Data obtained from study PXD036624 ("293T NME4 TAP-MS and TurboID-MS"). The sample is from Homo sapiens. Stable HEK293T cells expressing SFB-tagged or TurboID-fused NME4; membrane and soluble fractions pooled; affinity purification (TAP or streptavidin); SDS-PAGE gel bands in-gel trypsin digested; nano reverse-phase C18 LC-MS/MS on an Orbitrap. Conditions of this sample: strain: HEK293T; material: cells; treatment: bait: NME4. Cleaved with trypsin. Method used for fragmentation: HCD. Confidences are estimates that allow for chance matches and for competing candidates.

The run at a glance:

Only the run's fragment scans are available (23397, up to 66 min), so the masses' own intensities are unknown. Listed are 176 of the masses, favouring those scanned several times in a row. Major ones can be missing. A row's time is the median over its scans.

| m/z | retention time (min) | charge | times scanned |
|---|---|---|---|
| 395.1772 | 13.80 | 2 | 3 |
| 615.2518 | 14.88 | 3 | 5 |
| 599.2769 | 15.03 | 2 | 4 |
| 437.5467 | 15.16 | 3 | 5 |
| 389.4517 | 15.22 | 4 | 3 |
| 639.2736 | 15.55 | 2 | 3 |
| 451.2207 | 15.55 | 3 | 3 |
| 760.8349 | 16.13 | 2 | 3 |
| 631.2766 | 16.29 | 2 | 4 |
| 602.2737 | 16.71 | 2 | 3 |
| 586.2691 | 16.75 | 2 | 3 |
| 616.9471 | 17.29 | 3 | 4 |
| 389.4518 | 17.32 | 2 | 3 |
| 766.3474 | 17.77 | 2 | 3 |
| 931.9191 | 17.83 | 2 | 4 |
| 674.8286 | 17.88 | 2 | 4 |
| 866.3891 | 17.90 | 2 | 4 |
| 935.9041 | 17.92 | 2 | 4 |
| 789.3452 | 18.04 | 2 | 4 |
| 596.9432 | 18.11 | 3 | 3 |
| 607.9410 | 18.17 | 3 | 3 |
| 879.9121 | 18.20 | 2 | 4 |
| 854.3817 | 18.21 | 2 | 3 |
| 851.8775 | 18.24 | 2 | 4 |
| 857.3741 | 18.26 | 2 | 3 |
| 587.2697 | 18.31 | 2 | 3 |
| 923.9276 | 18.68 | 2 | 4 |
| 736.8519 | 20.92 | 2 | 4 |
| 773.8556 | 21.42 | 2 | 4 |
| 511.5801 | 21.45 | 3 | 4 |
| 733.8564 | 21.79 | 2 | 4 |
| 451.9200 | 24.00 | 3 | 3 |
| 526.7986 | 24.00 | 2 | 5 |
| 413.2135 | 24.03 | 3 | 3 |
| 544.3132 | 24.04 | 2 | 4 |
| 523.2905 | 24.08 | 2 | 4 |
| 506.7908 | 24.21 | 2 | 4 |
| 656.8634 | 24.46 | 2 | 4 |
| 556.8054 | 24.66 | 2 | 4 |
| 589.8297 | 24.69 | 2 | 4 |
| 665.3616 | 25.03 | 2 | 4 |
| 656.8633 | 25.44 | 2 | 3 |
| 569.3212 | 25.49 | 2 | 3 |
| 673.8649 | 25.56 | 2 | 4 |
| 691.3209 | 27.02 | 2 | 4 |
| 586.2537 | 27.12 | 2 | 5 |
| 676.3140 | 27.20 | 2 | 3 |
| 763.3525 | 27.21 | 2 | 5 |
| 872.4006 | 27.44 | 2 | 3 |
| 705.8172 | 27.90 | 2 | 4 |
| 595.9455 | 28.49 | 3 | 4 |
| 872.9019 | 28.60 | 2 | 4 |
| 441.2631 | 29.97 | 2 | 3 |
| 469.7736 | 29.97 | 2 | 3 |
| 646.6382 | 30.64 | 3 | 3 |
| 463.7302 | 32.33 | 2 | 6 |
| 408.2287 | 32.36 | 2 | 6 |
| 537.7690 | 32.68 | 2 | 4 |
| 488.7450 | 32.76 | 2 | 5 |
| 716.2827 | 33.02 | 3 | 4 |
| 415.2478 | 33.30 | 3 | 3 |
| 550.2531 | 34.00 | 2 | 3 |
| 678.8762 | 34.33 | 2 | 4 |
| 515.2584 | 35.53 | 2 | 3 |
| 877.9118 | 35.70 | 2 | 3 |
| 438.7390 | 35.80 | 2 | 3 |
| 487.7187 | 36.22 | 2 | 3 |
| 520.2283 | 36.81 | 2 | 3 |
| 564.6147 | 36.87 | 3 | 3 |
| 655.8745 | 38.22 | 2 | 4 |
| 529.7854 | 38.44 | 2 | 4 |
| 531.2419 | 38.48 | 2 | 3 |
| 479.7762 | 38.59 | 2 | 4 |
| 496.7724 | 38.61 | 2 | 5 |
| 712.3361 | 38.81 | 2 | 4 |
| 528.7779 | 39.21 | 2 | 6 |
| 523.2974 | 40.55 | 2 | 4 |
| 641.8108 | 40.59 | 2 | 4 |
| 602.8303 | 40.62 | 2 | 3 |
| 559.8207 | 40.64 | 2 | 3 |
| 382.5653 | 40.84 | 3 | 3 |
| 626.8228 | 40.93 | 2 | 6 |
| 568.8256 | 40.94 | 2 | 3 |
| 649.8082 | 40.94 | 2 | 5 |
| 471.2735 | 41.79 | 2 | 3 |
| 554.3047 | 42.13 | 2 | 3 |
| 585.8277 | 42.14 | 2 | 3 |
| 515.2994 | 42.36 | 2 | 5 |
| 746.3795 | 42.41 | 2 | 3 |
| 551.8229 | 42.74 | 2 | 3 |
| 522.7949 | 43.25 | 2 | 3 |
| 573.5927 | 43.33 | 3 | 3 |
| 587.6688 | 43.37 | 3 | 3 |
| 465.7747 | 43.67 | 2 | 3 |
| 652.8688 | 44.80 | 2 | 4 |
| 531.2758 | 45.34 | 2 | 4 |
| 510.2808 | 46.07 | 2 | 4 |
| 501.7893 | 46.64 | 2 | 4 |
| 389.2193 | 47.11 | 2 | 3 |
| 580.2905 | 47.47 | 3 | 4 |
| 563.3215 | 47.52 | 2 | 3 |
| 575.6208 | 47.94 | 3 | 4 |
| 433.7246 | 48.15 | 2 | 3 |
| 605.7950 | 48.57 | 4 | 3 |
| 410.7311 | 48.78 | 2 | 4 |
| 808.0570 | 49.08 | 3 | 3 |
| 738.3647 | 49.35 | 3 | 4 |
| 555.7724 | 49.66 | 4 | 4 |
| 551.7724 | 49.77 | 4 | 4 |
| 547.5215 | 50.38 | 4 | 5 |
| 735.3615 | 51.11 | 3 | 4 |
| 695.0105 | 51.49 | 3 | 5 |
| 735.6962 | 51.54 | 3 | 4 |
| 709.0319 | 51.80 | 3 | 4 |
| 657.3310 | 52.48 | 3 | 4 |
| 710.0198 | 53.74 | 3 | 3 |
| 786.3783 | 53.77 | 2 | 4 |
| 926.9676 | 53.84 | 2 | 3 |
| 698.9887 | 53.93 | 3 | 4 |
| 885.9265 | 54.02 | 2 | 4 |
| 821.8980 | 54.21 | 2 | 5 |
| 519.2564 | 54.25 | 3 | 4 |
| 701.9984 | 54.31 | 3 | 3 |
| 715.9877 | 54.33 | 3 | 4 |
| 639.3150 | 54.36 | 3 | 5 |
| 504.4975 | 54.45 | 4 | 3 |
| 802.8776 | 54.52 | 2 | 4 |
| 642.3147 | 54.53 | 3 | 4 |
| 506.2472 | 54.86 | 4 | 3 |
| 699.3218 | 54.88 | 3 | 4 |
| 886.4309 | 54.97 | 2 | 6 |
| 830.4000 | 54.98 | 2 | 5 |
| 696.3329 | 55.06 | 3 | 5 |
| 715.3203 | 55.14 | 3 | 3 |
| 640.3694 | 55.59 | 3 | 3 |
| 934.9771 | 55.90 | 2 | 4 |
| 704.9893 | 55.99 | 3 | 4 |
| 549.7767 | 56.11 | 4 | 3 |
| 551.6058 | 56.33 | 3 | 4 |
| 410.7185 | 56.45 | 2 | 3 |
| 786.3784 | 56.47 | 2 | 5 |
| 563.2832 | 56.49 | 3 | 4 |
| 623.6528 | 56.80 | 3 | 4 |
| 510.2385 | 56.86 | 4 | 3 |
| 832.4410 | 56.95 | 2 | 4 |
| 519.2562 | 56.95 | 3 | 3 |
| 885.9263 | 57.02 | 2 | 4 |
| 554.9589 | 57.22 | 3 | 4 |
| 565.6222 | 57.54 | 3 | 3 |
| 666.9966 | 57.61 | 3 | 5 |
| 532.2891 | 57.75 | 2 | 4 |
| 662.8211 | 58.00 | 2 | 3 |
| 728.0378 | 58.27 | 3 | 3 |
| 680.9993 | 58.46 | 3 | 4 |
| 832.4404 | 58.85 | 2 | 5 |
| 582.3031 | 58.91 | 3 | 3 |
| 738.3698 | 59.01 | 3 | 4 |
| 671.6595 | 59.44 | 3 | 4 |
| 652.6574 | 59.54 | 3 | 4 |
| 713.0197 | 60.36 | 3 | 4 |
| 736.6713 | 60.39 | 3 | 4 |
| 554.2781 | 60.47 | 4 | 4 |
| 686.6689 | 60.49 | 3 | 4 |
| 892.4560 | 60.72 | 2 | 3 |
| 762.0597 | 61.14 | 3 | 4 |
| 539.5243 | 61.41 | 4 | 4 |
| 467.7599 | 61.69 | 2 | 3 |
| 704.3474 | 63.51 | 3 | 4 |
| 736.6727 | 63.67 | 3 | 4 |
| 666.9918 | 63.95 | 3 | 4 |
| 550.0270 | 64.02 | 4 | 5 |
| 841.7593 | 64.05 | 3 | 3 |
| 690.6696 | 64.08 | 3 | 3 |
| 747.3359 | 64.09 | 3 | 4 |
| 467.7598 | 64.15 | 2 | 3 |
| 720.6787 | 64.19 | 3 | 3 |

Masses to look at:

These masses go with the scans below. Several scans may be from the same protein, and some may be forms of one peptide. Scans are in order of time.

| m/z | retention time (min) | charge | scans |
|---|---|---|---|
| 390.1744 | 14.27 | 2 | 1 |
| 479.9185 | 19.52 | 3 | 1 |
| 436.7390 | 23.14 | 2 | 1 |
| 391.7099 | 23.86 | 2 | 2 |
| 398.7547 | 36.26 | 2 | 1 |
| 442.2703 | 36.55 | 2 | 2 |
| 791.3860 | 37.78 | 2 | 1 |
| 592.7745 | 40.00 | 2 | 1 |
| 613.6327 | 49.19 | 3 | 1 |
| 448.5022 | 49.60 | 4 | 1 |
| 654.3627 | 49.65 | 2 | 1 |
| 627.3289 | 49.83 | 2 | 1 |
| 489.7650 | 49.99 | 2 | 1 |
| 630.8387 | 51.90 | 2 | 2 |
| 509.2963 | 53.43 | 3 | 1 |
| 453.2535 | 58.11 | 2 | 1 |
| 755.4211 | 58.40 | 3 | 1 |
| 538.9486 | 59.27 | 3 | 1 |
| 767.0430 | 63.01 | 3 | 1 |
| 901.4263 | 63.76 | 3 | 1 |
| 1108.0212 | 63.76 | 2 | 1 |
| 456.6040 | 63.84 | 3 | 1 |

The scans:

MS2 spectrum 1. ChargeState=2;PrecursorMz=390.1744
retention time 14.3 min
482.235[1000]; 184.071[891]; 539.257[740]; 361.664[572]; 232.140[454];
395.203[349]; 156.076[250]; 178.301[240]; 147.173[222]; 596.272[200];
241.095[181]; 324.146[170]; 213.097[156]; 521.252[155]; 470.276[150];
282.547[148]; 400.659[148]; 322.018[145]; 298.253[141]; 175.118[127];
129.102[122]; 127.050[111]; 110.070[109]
Identified fragments:
175.118,y1 +R
232.140,y2 +G
395.203,y3 +Y
482.235,y4 +S
539.257,y5 +G
596.272,y6 +G
361.664,y8++ +GS[Dehydrated]
184.071,b3 +GGS[Dehydrated]
241.095,b4 +G
324.146,y7-H2O++
156.076,a3
213.097,a4
127.050,int(GS[Dehydrated])
Proposed sequence: GGS[Dehydrated]GGSYGR 0.85
Protein: Keratin, type I cytoskeletal 9 (KRT9, P35527) (or a close relative), a common contaminant

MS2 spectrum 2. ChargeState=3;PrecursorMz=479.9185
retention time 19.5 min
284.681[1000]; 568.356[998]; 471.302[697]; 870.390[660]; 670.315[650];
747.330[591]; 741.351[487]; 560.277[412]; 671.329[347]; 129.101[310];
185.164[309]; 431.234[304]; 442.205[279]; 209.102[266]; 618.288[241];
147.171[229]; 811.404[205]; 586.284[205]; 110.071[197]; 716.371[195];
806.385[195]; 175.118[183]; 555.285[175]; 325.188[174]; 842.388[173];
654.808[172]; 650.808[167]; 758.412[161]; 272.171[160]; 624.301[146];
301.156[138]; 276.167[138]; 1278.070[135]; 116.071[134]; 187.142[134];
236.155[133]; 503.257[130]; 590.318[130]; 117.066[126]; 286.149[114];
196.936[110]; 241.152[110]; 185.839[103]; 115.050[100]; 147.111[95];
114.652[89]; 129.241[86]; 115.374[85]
Identified fragments:
175.118,y1 +R
471.302,y4 +PAK
236.155,y4++
568.356,y5 +P
284.681,y5++
442.205,b3 +[Acetyl]-RNE
555.285,b4 +I
670.315,b5 +D
741.351,b6 +A
870.390,b7 +E
276.167,y5-NH3++
Proposed sequence: [Acetyl]-RNEIDAEPPAKR 0.60
Protein: Ribosome biogenesis protein BRX1 homolog (BRIX1, Q8TDN6), if the peptide is right

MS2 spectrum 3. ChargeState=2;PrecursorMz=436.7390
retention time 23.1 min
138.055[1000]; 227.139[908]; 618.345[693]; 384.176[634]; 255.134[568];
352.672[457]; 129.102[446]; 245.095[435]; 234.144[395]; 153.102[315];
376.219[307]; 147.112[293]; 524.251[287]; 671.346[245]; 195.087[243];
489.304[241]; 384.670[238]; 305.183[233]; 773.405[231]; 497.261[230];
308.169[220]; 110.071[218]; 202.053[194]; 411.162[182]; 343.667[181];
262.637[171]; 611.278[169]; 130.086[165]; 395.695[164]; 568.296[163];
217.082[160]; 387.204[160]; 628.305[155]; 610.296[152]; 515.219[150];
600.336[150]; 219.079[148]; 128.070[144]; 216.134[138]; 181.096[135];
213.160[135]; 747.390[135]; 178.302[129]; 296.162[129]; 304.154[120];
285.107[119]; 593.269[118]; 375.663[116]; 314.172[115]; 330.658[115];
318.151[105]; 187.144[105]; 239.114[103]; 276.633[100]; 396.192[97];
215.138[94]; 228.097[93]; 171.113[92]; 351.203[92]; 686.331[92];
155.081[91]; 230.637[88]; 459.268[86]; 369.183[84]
Identified fragments:
147.112,y1 +K
234.144,y2 +S
305.183,y3 +A
376.219,y4 +A
489.304,y5 +I
618.345,y6 +E
747.390,y7 +E
255.134,b2 +[Delta:H(2)C(2)]-VE
384.176,b3 +E
497.261,b4 +I
568.296,b5 +A
129.102,y1-H2O
130.086,y1-NH3
216.134,y2-H2O
600.336,y6-H2O
227.139,a2
296.162,int(EIA-H2O)
314.172,int(EIA)
Proposed sequence: [Delta:H(2)C(2)]-VEEIAASK 0.85
Protein: Large ribosomal subunit protein eL20 (RPL18A, Q02543)

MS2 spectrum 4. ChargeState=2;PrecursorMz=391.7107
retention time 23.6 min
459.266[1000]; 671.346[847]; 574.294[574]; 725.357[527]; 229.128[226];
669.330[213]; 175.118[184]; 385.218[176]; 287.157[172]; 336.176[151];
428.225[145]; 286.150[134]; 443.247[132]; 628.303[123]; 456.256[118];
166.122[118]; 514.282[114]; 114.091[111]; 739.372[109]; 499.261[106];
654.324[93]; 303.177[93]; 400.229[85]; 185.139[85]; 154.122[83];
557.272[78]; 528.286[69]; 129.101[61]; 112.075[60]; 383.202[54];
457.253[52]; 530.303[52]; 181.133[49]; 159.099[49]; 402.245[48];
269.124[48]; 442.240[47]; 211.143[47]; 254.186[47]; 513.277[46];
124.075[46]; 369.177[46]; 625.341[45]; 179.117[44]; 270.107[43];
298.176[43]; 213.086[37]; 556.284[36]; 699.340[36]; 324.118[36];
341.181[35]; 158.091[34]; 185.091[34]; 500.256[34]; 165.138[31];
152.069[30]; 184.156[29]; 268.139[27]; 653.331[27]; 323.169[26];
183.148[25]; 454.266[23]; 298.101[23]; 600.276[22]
Identified fragments:
175.118,y1 +R
303.177,y2 +Q
400.229,y3 +P
457.253,y4 +G
229.128,y4++
669.330,y6 +PD
211.143,b2 +LP
158.091,y1-NH3
286.150,y2-NH3
183.148,a2
298.176,a3
383.202,precursor-NH3++
Proposed sequence: LPDGPQR 0.85
Protein: Pyrin (MEFV, O15553)

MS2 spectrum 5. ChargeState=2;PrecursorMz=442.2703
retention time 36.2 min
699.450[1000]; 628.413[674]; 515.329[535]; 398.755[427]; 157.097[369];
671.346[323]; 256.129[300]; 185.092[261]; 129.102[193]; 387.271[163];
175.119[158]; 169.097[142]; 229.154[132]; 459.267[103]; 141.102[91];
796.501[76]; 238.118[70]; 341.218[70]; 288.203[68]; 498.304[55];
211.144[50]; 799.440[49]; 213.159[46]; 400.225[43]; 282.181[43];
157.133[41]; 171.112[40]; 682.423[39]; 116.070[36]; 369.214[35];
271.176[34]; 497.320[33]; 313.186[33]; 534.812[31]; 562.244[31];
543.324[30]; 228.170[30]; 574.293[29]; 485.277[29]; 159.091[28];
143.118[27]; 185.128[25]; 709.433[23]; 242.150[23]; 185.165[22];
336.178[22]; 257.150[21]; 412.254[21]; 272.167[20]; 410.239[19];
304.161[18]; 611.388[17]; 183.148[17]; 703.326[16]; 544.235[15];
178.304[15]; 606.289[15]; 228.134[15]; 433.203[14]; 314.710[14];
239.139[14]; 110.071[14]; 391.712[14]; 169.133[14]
Identified fragments:
175.119,y1 +R
288.203,y2 +L
387.271,y3 +V
515.329,y4 +Q
628.413,y5 +L
314.710,y5++
699.450,y6 +A
796.501,y7 +P
398.755,y7++
185.092,b2 +SP
256.129,b3 +A
369.214,b4 +L
271.176,y2-NH3
497.320,y4-H2O
498.304,y4-NH3
611.388,y5-NH3
682.423,y6-NH3
238.118,b3-H2O
157.097,a2
228.134,a3
341.218,a4
141.102,int(PA-CO)
157.133,int(AL-CO)
169.097,int(PA)
185.128,int(AL)
185.165,int(VL-CO)
213.159,int(VL)
242.150,int(LQ)
282.181,int(PAL)
313.186,int(ALQ)
410.239,int(PALQ)
412.254,int(ALQV)
Proposed sequence: SPALQVLR 0.99
Protein: Small ribosomal subunit protein mS39 (PTCD3, Q96EY7)

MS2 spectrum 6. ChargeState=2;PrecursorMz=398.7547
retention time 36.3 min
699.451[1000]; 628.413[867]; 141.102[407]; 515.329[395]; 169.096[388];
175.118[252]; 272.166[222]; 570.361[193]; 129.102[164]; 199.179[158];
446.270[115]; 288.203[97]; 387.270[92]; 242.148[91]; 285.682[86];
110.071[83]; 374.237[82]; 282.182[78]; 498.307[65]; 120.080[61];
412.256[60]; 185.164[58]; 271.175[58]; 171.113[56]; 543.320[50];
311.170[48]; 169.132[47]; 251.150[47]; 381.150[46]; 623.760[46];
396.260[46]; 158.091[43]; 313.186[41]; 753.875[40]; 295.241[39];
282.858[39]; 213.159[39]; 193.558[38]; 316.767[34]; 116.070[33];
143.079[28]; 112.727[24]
Relative to scan 5, the neutral mass is about 87.03 Da lighter. Recurring here: scan 5's y1, y2, y3, y4, y5 and y6. Moved by the same mass: scan 5's b3 to 169.096 (b2 here), b4 to 282.182 (b3 here).
Identified fragments:
175.118,y1 +R
288.203,y2 +L
387.270,y3 +V
515.329,y4 +Q
628.413,y5 +L
699.451,y6 +A
169.096,b2 +PA
282.182,b3 +L
158.091,y1-NH3
271.175,y2-NH3
498.307,y4-NH3
141.102,a2
185.164,int(VL-CO)
213.159,int(VL)
242.148,int(LQ)
313.186,int(ALQ)
412.256,int(ALQV)
Proposed sequence: PALQVLR 0.99
Protein: Small ribosomal subunit protein mS39 (PTCD3, Q96EY7)

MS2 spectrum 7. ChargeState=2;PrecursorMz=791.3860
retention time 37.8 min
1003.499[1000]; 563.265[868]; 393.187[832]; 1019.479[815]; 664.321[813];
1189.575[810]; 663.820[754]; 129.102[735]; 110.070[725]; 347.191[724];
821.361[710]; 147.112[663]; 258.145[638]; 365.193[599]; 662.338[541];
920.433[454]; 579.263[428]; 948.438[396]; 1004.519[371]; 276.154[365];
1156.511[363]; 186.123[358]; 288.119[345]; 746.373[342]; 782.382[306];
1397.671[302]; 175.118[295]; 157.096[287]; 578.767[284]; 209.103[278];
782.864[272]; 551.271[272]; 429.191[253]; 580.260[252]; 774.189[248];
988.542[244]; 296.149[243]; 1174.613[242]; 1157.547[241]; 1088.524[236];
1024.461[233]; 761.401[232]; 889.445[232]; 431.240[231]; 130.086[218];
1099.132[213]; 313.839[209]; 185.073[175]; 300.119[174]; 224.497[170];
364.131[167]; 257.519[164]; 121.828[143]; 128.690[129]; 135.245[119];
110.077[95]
Identified fragments:
147.112,y1 +K
276.154,y2 +E
347.191,y3 +A
563.265,y5 +SE
662.338,y6 +V
761.401,y7 +V
889.445,y8 +Q
1003.499,y9 +N
1189.575,y10 +W
663.820,y11++ +H
1397.671,y12 +A
393.187,b4
579.263,b5 +W
821.361,b7 +NQ
920.433,b8 +V
129.102,y1-H2O
130.086,y1-NH3
258.145,y2-H2O
1088.524,b10-H2O
157.096,a2
365.193,a4
551.271,a5
782.382,precursor-H2O++
782.864,precursor-NH3++
209.103,int(AH)
288.119,int(SEA)
110.070,imm(H)
664.321,y11++ M+1
Proposed sequence: SPAHWNQVVSEAEK 0.99
Protein: All trans-polyprenyl-diphosphate synthase PDSS2 (PDSS2, Q86YH6)

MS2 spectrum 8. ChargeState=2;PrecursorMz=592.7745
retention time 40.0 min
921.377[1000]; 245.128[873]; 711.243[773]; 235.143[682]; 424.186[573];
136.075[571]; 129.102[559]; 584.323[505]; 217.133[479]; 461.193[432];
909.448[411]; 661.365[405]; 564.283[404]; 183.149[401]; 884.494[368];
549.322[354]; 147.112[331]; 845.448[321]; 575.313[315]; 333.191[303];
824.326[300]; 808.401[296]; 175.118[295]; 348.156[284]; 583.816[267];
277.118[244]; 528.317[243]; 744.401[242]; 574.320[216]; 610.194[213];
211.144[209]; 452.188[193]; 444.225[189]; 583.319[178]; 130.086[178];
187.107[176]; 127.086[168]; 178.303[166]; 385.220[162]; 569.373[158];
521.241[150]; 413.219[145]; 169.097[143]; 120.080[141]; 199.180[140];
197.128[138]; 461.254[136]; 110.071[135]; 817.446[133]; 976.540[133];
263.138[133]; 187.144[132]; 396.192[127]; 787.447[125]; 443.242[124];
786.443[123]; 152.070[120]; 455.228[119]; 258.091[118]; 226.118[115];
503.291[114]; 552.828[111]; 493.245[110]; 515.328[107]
Identified fragments:
147.112,y1 +K
333.191,y2 +W
461.254,y3 +Q
661.365,y5 +SI
808.401,y6 +M[Oxidation]
909.448,y7 +T
455.228,y7++
129.102,y1-H2O
130.086,y1-NH3
443.242,y3-H2O
444.225,y3-NH3
744.401,y6-CH4SO
396.192,y6-NH3++
845.448,y7-CH4SO
258.091,b3-H2O
Proposed sequence: GSMTM[Oxidation]SIQWK 0.90
Protein: Monofunctional C1-tetrahydrofolate synthase, mitochondrial (MTHFD1L, Q6UB35)

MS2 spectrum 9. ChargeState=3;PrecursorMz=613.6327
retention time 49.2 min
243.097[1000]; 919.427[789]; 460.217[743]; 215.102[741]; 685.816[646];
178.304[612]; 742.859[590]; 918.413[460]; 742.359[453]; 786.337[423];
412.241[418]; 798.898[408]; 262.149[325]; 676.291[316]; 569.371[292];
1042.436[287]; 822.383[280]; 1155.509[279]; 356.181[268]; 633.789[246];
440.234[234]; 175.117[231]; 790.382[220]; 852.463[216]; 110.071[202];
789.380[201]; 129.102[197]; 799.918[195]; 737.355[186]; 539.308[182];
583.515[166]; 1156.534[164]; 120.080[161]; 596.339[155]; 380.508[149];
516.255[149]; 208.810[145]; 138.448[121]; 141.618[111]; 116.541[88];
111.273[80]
Identified fragments:
175.117,y1 +R
262.149,y2 +S
786.337,y6
685.816,y11++
742.359,y12++ +L
798.898,y13++ +L
243.097,b2 +[Delta:H(2)C(2)]-SE
356.181,b3 +L
789.380,b13++
633.789,y10-NH3++
790.382,y13-NH3++
215.102,a2
110.071,imm(H)
742.859,y12++ M+1
Proposed sequence: [Delta:H(2)C(2)]-SELLSQLQQHEEESR 0.55
Protein: Small ribosomal subunit protein mS31 (MRPS31, Q92665), if the peptide is right

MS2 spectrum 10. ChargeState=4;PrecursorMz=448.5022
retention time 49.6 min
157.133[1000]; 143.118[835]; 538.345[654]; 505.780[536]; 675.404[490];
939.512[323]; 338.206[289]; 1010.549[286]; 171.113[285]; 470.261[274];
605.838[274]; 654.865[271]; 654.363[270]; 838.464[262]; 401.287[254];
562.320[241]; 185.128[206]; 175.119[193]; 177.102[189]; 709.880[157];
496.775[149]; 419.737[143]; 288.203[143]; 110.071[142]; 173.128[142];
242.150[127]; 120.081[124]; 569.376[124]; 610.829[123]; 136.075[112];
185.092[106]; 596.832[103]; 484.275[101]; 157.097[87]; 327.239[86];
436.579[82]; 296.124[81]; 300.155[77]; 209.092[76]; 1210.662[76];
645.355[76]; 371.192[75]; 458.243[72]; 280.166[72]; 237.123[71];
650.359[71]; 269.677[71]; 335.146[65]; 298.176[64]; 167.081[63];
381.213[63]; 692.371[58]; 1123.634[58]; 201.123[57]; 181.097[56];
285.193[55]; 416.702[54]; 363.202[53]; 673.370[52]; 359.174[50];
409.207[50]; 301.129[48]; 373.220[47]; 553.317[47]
Identified fragments:
175.119,y1 +R
288.203,y2 +I
401.287,y3 +I
538.345,y4 +H
269.677,y4++
675.404,y5 +H
338.206,y5++
838.464,y6 +Y
419.737,y6++
939.512,y7 +T
470.261,y7++
1010.549,y8 +A
505.780,y8++
1123.634,y9 +L
562.320,y9++
1210.662,y10 +S
605.838,y10++
654.363,y11++ +P
436.579,y11+++
185.128,b2 +AI
242.150,b3 +G
484.275,b5 +IE
496.775,y8-H2O++
553.317,y9-H2O++
596.832,y10-H2O++
645.355,y11-H2O++
709.880,y12-H2O++
157.133,a2
143.118,int(IG-CO)
157.097,int(PS-CO)
167.081,int(PS-H2O)
171.113,int(IG)
173.128,int(SL-CO)
185.092,int(PS)
201.123,int(SL)
280.166,int(PSL-H2O)
298.176,int(PSL)
300.155,int(GIE)
301.129,int(YH)
110.071,imm(H)
136.075,imm(Y)
654.865,y11++ M+1
Proposed sequence: AIGIEPSLATYHHIIR 0.99
Protein: Small ribosomal subunit protein mS39 (PTCD3, Q96EY7)

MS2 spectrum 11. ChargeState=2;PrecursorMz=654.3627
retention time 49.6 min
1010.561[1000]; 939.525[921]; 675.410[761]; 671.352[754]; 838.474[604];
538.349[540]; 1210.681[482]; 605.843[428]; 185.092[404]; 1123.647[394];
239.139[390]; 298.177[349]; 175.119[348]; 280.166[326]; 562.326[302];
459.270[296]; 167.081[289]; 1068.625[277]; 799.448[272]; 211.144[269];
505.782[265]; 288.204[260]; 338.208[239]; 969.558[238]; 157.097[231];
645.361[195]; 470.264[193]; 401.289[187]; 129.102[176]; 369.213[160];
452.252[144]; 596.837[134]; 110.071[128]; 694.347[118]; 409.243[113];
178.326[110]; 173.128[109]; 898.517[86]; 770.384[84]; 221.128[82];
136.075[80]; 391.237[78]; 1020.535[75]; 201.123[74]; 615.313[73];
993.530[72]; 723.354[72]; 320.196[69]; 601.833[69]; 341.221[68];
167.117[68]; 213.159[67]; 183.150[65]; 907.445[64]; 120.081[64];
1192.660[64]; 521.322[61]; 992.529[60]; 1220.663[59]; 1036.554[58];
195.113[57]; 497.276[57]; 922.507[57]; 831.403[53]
Relative to scan 10, the neutral mass is about 483.27 Da lighter. Shared peaks include that scan's y6, y7, y8, y8++, y9, y9++, y10 and y10++.
Identified fragments:
175.119,y1 +R
288.204,y2 +I
401.289,y3 +I
538.349,y4 +H
675.410,y5 +H
338.208,y5++
838.474,y6 +Y
939.525,y7 +T
1010.561,y8 +A
505.782,y8++
1123.647,y9 +L
562.326,y9++
1210.681,y10 +S
605.843,y10++
185.092,b2 +PS
298.177,b3 +L
369.213,b4 +A
470.264,b5 +T
770.384,b7 +YH
907.445,b8 +H
1020.535,b9 +I
521.322,y4-NH3
922.507,y7-NH3
993.530,y8-NH3
497.276,y8-NH3++
1192.660,y10-H2O
596.837,y10-H2O++
167.081,b2-H2O
280.166,b3-H2O
452.252,b5-H2O
615.313,b6-H2O
157.097,a2
341.221,a4
645.361,precursor-H2O++
173.128,int(SL-CO)
201.123,int(SL)
110.071,imm(H)
136.075,imm(Y)
Proposed sequence: PSLATYHHIIR 0.99
Protein: Small ribosomal subunit protein mS39 (PTCD3, Q96EY7)

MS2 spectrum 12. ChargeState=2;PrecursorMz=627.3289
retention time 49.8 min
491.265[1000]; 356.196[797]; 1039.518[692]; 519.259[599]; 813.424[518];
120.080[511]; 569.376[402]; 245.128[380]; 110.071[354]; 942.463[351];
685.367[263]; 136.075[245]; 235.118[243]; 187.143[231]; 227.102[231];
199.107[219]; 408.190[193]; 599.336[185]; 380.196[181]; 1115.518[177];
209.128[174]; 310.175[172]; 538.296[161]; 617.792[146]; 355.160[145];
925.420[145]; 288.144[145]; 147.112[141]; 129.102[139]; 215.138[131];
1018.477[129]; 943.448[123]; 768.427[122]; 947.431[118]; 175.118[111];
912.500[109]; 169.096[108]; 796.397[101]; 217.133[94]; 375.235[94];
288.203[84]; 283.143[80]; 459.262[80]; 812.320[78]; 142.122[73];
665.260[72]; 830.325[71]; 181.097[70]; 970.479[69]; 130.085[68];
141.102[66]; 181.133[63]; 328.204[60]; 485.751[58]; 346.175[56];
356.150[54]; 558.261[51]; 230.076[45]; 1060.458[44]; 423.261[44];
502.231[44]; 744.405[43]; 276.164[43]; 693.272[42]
Identified fragments:
175.118,y1 +R
276.164,y2 +T
375.235,y3 +V
538.296,y4 +Y
685.367,y5 +F
813.424,y6 +Q
942.463,y7 +E
1039.518,y8 +P
215.138,b2 +LT
796.397,y6-NH3
187.143,a2
355.160,int(PEQ)
502.231,int(PEQF)
120.080,imm(F)
136.075,imm(Y)
Proposed sequence: LTPEQFYVTR 0.99
Protein: Methionine-R-sulfoxide reductase B2, mitochondrial (MSRB2, Q9Y3D2)

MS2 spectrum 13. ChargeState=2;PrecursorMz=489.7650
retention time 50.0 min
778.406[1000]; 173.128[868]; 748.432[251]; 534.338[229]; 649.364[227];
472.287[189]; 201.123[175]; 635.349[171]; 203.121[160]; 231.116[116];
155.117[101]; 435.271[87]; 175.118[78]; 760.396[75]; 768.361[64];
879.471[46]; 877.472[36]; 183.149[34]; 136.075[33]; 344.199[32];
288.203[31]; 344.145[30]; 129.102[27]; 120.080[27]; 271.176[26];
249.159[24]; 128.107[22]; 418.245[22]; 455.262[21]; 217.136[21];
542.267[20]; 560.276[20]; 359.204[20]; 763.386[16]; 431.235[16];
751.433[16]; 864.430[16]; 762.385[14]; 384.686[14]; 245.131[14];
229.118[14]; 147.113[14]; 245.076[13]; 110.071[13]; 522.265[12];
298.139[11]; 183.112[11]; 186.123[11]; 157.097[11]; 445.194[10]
Identified fragments:
175.118,y1 +R
288.203,y2 +L
435.271,y3 +F
534.338,y4 +V
649.364,y5 +D
778.406,y6 +E
877.472,y7 +V
201.123,b2 +TV
445.194,b4 +ED
271.176,y2-NH3
418.245,y3-NH3
760.396,y6-H2O
183.112,b2-H2O
173.128,a2
229.118,int(VE)
245.076,int(ED)
344.145,int(VED)
120.080,imm(F)
Proposed sequence: TVEDVFLR 0.99
Protein: Small ribosomal subunit protein uS3m (MRPS24, Q96EL2)

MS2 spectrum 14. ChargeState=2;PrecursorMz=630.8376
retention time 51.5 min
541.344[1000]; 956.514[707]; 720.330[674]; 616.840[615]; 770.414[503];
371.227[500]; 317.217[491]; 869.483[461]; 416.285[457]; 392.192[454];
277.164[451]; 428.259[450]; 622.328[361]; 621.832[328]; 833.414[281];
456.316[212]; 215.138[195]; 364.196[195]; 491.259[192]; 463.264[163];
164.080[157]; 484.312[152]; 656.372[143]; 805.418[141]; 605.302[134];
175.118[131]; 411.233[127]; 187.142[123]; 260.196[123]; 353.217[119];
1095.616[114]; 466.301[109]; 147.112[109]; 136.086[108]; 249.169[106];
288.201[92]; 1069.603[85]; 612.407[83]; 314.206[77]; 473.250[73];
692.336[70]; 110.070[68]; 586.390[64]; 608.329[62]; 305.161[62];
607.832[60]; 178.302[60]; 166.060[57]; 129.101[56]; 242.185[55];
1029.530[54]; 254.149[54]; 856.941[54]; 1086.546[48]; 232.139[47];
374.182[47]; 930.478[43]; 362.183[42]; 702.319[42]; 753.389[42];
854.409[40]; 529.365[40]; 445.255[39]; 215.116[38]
Identified fragments:
175.118,y1 +R
232.139,y2 +G
605.302,y6
720.330,y7 +D
242.185,b2 +LK
541.344,b4 +LW
656.372,b5 +D
1029.530,b9
1086.546,b10 +G
215.116,y2-NH3
702.319,y7-H2O
621.832,precursor-H2O++
622.328,precursor-NH3++
428.259,int(KLW)
Proposed sequence: LKLWDTSGQGR 0.20; else LKWLDTSGQGR 0.15
Two adjacent residues could be the other way round.
Protein: Ras-related protein Rab-40A (RAB40A, Q8WXH6) (or a close relative), if the peptide is right

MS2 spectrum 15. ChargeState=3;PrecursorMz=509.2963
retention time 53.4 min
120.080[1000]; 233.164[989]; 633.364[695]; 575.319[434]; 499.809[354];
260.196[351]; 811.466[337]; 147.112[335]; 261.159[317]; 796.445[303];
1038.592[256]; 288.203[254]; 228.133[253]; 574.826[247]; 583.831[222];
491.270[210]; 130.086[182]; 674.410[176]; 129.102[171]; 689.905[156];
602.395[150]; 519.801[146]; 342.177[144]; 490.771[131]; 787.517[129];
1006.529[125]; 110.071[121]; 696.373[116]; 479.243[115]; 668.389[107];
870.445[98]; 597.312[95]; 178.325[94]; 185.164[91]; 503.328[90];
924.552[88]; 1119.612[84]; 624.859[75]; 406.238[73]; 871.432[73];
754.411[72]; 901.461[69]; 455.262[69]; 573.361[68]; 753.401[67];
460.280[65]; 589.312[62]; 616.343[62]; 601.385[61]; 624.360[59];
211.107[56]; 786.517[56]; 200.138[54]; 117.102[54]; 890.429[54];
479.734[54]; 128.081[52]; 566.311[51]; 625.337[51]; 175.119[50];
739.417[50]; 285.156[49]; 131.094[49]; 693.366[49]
Identified fragments:
147.112,y1 +K
260.196,y2 +L
460.280,y4 +AE
573.361,y5 +L
674.410,y6 +T
811.466,y7 +H
406.238,y7++
924.552,y8 +I
1038.592,y9 +N
519.801,y9++
583.831,y10++ +Q
633.364,y11++ +V
689.905,y12++ +L
261.159,b2 +FL
129.102,y1-H2O
130.086,y1-NH3
574.826,y10-H2O++
575.319,y10-NH3++
624.360,y11-H2O++
624.859,y11-NH3++
625.337,b11-NH3++
233.164,a2
200.138,int(VQ-CO)
228.133,int(VQ)
342.177,int(VQN)
455.262,int(LVQN)
110.071,imm(H)
120.080,imm(F)
Proposed sequence: FLVQNIHTLAELK 0.99
Protein: Ribosome biogenesis protein BRX1 homolog (BRIX1, Q8TDN6)

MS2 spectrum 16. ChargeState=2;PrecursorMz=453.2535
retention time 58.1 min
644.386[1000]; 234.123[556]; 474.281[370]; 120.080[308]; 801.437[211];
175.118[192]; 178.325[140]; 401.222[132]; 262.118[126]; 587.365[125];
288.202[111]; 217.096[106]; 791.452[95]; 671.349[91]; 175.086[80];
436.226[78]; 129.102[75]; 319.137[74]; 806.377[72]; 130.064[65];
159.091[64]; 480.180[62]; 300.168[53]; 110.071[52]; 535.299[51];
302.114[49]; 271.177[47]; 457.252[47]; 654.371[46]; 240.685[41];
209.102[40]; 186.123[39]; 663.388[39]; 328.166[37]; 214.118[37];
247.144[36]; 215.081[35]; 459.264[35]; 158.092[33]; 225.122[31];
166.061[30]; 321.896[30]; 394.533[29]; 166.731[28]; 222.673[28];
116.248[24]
Identified fragments:
175.118,y1 +R
288.202,y2 +L
474.281,y3 +W
587.365,y4 +I
644.386,y5 +G
791.452,y6 +F
262.118,b2 +NF
319.137,b3 +G
158.092,y1-NH3
271.177,y2-NH3
457.252,y3-NH3
302.114,b3-NH3
234.123,a2
300.168,int(IW)
120.080,imm(F)
159.091,imm(W)
Proposed sequence: NFGIWLR 0.99
Protein: Large ribosomal subunit protein eL20 (RPL18A, Q02543)

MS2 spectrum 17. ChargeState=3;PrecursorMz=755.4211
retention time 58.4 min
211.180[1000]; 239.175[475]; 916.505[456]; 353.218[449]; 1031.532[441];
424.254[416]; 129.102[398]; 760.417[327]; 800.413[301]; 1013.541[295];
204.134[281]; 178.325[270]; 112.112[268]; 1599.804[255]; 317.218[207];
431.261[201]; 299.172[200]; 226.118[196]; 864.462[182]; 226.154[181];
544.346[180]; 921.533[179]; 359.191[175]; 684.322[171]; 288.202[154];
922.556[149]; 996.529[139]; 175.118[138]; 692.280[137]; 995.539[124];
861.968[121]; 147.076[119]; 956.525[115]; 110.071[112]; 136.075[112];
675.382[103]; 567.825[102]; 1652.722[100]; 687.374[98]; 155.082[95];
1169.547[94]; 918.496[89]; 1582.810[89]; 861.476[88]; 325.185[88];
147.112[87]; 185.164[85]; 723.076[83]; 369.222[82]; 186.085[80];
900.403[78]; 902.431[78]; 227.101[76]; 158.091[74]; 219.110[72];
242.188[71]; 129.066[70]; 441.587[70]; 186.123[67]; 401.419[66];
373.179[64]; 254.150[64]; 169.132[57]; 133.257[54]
Identified fragments:
147.112,y1 +K
204.134,y2 +G
317.218,y3 +L
431.261,y4 +N
544.346,y5 +I
760.417,y7 +TD
916.505,y9 +GV
1031.532,y10 +D
687.374,y13++ +KDV
1599.804,y15 +PE
800.413,y15++
864.462,y16++ +K
956.525,y18++ +AL
1013.541,y19++ +N
239.175,b2 +[Delta:H(2)C(2)]-VL
353.218,b3 +N
424.254,b4 +A
567.825,b10++
129.102,y1-H2O
186.123,y2-H2O
1582.810,y15-NH3
211.180,a2
158.091,int(NA-CO)
186.085,int(NA)
226.154,int(KP)
227.101,int(PE)
242.188,int(LK)
299.172,int(LNA)
684.322,int(PEKDVD)
Proposed sequence: [Delta:H(2)C(2)]-VLNALKPEKDVDGVTDINLGK 0.85
Protein: Monofunctional C1-tetrahydrofolate synthase, mitochondrial (MTHFD1L, Q6UB35)

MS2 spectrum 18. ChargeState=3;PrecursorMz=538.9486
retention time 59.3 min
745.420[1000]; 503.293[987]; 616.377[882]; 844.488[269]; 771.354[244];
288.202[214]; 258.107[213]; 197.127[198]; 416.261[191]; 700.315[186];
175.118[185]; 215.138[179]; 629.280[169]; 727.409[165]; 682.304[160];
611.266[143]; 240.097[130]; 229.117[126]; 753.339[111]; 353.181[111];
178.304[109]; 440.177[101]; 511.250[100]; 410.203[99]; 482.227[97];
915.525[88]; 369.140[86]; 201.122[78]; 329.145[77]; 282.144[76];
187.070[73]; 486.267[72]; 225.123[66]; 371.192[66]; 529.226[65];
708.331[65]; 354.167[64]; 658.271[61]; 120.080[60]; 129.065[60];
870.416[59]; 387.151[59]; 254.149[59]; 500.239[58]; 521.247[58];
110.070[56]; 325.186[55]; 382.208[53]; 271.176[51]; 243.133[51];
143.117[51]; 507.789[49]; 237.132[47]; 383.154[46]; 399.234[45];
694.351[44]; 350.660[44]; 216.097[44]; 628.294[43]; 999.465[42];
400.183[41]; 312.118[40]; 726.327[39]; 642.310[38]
Identified fragments:
175.118,y1 +R
288.202,y2 +L
416.261,y3 +Q
503.293,y4 +S
616.377,y5 +L
745.420,y6 +E
844.488,y7 +V
915.525,y8 +A
243.133,b2 +EI
500.239,b4 +EQ
629.280,b5 +E
700.315,b6 +A
771.354,b7 +A
870.416,b8 +V
999.465,b9 +E
271.176,y2-NH3
399.234,y3-NH3
486.267,y4-NH3
727.409,y6-H2O
225.123,b2-H2O
354.167,b3-H2O
482.227,b4-H2O
611.266,b5-H2O
682.304,b6-H2O
753.339,b7-H2O
215.138,a2
201.122,int(LS)
216.097,int(SQ)
229.117,int(VE)
240.097,int(EQ-H2O)
258.107,int(EQ)
329.145,int(QEA)
353.181,int(IEQ-H2O)
369.140,int(EQE-H2O)
371.192,int(IEQ)
387.151,int(EQE)
400.183,int(QEAA)
Proposed sequence: EIEQEAAVELSQLR 0.98
Protein: Cytochrome b-c1 complex subunit Rieske, mitochondrial (UQCRFS1, P47985)

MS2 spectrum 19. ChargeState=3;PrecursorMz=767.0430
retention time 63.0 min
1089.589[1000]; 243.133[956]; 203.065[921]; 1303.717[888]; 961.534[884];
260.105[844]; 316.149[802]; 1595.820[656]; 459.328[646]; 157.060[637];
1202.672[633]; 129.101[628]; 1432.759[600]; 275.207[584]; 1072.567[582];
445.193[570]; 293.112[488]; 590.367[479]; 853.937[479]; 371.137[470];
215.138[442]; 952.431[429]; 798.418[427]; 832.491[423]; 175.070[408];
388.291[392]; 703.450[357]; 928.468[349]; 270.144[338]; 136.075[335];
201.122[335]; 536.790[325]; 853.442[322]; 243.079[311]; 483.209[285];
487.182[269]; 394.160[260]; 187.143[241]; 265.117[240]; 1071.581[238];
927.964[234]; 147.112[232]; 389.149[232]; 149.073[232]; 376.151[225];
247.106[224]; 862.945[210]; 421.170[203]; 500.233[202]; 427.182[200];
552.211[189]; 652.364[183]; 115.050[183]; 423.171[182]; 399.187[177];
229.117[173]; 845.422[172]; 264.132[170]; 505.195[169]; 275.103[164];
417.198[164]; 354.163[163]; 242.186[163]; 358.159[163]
Identified fragments:
147.112,y1 +K
275.207,y2 +K
388.291,y3 +L
459.328,y4 +A
590.367,y5 +M
703.450,y6 +L
832.491,y7 +E
961.534,y8 +E
1089.589,y9 +Q
1202.672,y10 +L
1303.717,y11 +T
652.364,y11++
1432.759,y12 +E
1595.820,y13 +Y
798.418,y13++
927.964,y15++ +MQ
203.065,b2 +SD
316.149,b3 +L
445.193,b4 +E
129.101,y1-H2O
1071.581,y9-H2O
1072.567,y9-NH3
536.790,y9-NH3++
853.442,y14-H2O++
853.937,y14-NH3++
427.182,b4-H2O
175.070,a2
417.198,a4
187.143,int(TL-CO)
201.122,int(DL-CO)
215.138,int(TL)
229.117,int(DL)
242.186,int(LK)
243.133,int(LE)
260.105,int(MQ)
265.117,int(YE-CO)
275.103,int(YE-H2O)
293.112,int(YE)
358.159,int(DLE)
371.137,int(EMQ-H2O)
376.151,int(YET-H2O)
389.149,int(EMQ)
394.160,int(YET)
421.170,int(QYE)
500.233,int(LQEE)
552.211,int(EMQY)
136.075,imm(Y)
928.468,y15++ M+1
Proposed sequence: SDLEMQYETLQEELMALKK 0.99
Protein: Keratin, type I cytoskeletal 9 (KRT9, P35527) (or a close relative), a common contaminant

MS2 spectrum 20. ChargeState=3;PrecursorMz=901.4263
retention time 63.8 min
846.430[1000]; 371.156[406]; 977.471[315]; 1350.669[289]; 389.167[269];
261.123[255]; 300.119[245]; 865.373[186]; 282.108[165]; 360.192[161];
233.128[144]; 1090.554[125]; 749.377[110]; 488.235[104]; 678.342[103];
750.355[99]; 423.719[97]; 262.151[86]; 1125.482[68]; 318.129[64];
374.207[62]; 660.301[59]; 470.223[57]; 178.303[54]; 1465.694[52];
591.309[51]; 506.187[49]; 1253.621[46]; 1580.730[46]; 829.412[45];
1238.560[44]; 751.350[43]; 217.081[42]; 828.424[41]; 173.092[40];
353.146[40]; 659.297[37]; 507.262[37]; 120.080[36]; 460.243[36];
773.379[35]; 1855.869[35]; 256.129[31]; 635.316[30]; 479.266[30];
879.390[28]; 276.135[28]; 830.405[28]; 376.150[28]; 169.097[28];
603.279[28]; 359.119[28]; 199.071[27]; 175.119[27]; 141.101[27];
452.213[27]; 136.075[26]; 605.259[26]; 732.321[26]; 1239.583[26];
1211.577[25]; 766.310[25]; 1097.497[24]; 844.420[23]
Identified fragments:
175.119,y1 +R
262.151,y2 +S
591.309,y5 +SLE
678.342,y6 +S
749.377,y7 +A
846.430,y8 +P
423.719,y8++
977.471,y9 +M
1090.554,y10 +L
1253.621,y11 +Y
1350.669,y12 +P
1465.694,y13 +D
1580.730,y14 +D
217.081,b2 +DT
318.129,b3 +T
389.167,b4 +A
488.235,b5 +V
828.424,y8-H2O
199.071,b2-H2O
300.119,b3-H2O
371.156,b4-H2O
470.223,b5-H2O
829.412,b8-H2O
460.243,a5
141.101,int(PA-CO)
169.097,int(PA)
173.092,int(TA)
233.128,int(PY-CO)
256.129,int(PAS)
261.123,int(PY)
276.135,int(FQ)
359.119,int(QDD)
360.192,int(VPY)
374.207,int(PYL)
376.150,int(DPY)
506.187,int(FQDD)
507.262,int(PYVF)
635.316,int(PYVFQ)
120.080,imm(F)
136.075,imm(Y)
Proposed sequence: DTTAVPYVFQDDPYLMPASSLESR 0.99
Protein: Small ribosomal subunit protein mS39 (PTCD3, Q96EY7)

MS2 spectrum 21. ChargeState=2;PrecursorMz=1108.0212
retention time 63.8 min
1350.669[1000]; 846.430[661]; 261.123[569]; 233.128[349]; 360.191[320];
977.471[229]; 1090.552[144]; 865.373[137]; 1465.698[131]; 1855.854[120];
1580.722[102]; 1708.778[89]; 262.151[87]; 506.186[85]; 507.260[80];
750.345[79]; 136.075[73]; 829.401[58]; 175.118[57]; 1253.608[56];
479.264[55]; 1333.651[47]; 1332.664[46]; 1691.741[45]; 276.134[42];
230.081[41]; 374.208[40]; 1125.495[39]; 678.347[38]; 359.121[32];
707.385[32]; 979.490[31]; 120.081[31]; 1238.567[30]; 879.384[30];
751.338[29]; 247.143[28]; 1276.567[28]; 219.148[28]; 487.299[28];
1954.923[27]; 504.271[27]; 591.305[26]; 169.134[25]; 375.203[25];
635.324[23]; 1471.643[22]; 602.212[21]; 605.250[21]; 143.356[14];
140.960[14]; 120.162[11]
Compared with scan 20, the neutral mass is about 487.23 Da lighter. Recurring here: scan 20's y6, y8, y9, y10, y11, y12, y13 and y14.
Identified fragments:
175.118,y1 +R
262.151,y2 +S
504.271,y4 +LE
591.305,y5 +S
678.347,y6 +S
846.430,y8 +PA
977.471,y9 +M
1090.552,y10 +L
1253.608,y11 +Y
1350.669,y12 +P
1465.698,y13 +D
1580.722,y14 +D
1708.778,y15 +Q
1855.854,y16 +F
1954.923,y17 +V
261.123,b2 +PY
360.191,b3 +V
507.260,b4 +F
635.324,b5 +Q
750.345,b6 +D
865.373,b7 +D
1125.495,b9 +PY
1238.567,b10 +L
829.401,y8-NH3
1332.664,y12-H2O
1333.651,y12-NH3
1691.741,y15-NH3
233.128,a2
479.264,a4
219.148,int(VF-CO)
247.143,int(VF)
276.134,int(FQ)
359.121,int(QDD)
374.208,int(PYL)
375.203,int(VFQ)
506.186,int(FQDD)
120.081,imm(F)
136.075,imm(Y)
Proposed sequence: PYVFQDDPYLMPASSLESR 0.99
Protein: Small ribosomal subunit protein mS39 (PTCD3, Q96EY7)

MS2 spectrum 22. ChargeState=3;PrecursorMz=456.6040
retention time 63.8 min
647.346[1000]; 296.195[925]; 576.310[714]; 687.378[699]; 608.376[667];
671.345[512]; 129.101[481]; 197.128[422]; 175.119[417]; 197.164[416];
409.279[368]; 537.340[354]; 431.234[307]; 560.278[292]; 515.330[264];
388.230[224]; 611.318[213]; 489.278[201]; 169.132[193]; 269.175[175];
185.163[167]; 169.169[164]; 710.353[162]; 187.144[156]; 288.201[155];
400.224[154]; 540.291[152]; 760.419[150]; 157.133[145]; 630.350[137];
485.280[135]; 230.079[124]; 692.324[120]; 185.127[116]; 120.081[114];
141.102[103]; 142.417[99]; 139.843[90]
Identified fragments:
175.119,y1 +R
388.230,y3 +VN
489.278,y4 +T
576.310,y5 +S
647.346,y6 +A
197.128,b2 +[Delta:H(2)C(2)]-VA
296.195,b3 +V
409.279,b4 +L
537.340,b5 +Q
608.376,b6 +A
169.132,a2
157.133,int(AL-CO)
185.127,int(AL)
Proposed sequence: [Delta:H(2)C(2)]-VAVLQALASTVNR 0.90
Protein: Small ribosomal subunit protein mS39 (PTCD3, Q96EY7)

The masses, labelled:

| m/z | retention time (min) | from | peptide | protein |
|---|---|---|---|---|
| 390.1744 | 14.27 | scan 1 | GGS[Dehydrated]GGSYGR | KRT9 (or a close relative), a contaminant |
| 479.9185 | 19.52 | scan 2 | [Acetyl]-RNEIDAEPPAKR (uncertain) | BRIX1, if the peptide is right |
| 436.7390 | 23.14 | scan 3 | [Delta:H(2)C(2)]-VEEIAASK | RPL18A |
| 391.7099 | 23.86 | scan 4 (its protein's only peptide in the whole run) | LPDGPQR | MEFV (rests on one peptide) |
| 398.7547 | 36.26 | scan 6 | PALQVLR | PTCD3 |
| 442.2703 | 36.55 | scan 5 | SPALQVLR | PTCD3 |
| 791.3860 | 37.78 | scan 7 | SPAHWNQVVSEAEK | PDSS2 |
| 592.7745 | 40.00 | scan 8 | GSMTM[Oxidation]SIQWK | MTHFD1L |
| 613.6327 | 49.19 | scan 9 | [Delta:H(2)C(2)]-SELLSQLQQHEEESR (uncertain) | MRPS31, if the peptide is right |
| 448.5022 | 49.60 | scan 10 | AIGIEPSLATYHHIIR | PTCD3 |
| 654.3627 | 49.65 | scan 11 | PSLATYHHIIR | PTCD3 |
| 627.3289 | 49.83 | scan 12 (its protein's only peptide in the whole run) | LTPEQFYVTR | MSRB2 (rests on one peptide) |
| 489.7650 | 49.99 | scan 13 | TVEDVFLR | MRPS24 |
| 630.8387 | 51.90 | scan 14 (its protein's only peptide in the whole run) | LKLWDTSGQGR (only a guess) | RAB40A (or a close relative), if the peptide is right (rests on one peptide) |
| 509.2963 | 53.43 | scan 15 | FLVQNIHTLAELK | BRIX1 |
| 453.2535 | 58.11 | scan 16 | NFGIWLR | RPL18A |
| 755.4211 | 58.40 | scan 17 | [Delta:H(2)C(2)]-VLNALKPEKDVDGVTDINLGK | MTHFD1L |
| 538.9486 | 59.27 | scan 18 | EIEQEAAVELSQLR | UQCRFS1 |
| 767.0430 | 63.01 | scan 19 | SDLEMQYETLQEELMALKK | KRT9 (or a close relative), a contaminant |
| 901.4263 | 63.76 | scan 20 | DTTAVPYVFQDDPYLMPASSLESR | PTCD3 |
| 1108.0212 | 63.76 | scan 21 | PYVFQDDPYLMPASSLESR | PTCD3 |
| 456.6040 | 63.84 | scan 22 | [Delta:H(2)C(2)]-VAVLQALASTVNR | PTCD3 |

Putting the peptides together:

- Scans 1 and 19: 2 peptides of Keratin, type I cytoskeletal 9 (KRT9, P35527), a common contaminant. These scans cover residues 272-290 and 479-487 of its 623 residues.
- Scans 3 and 16: 2 peptides of Large ribosomal subunit protein eL20 (RPL18A, Q02543). These scans cover residues 77-83 and 129-136 of its 176 residues.
- Scans 5, 6, 10, 11, 20, 21 and 22: 7 peptides of Small ribosomal subunit protein mS39 (PTCD3, Q96EY7). These scans cover residues 68-104, 351-358 and 362-377 of its 689 residues.
- Scans 8 and 17: 2 peptides of Monofunctional C1-tetrahydrofolate synthase, mitochondrial (MTHFD1L, Q6UB35). These scans cover residues 169-189 and 244-253 of its 978 residues.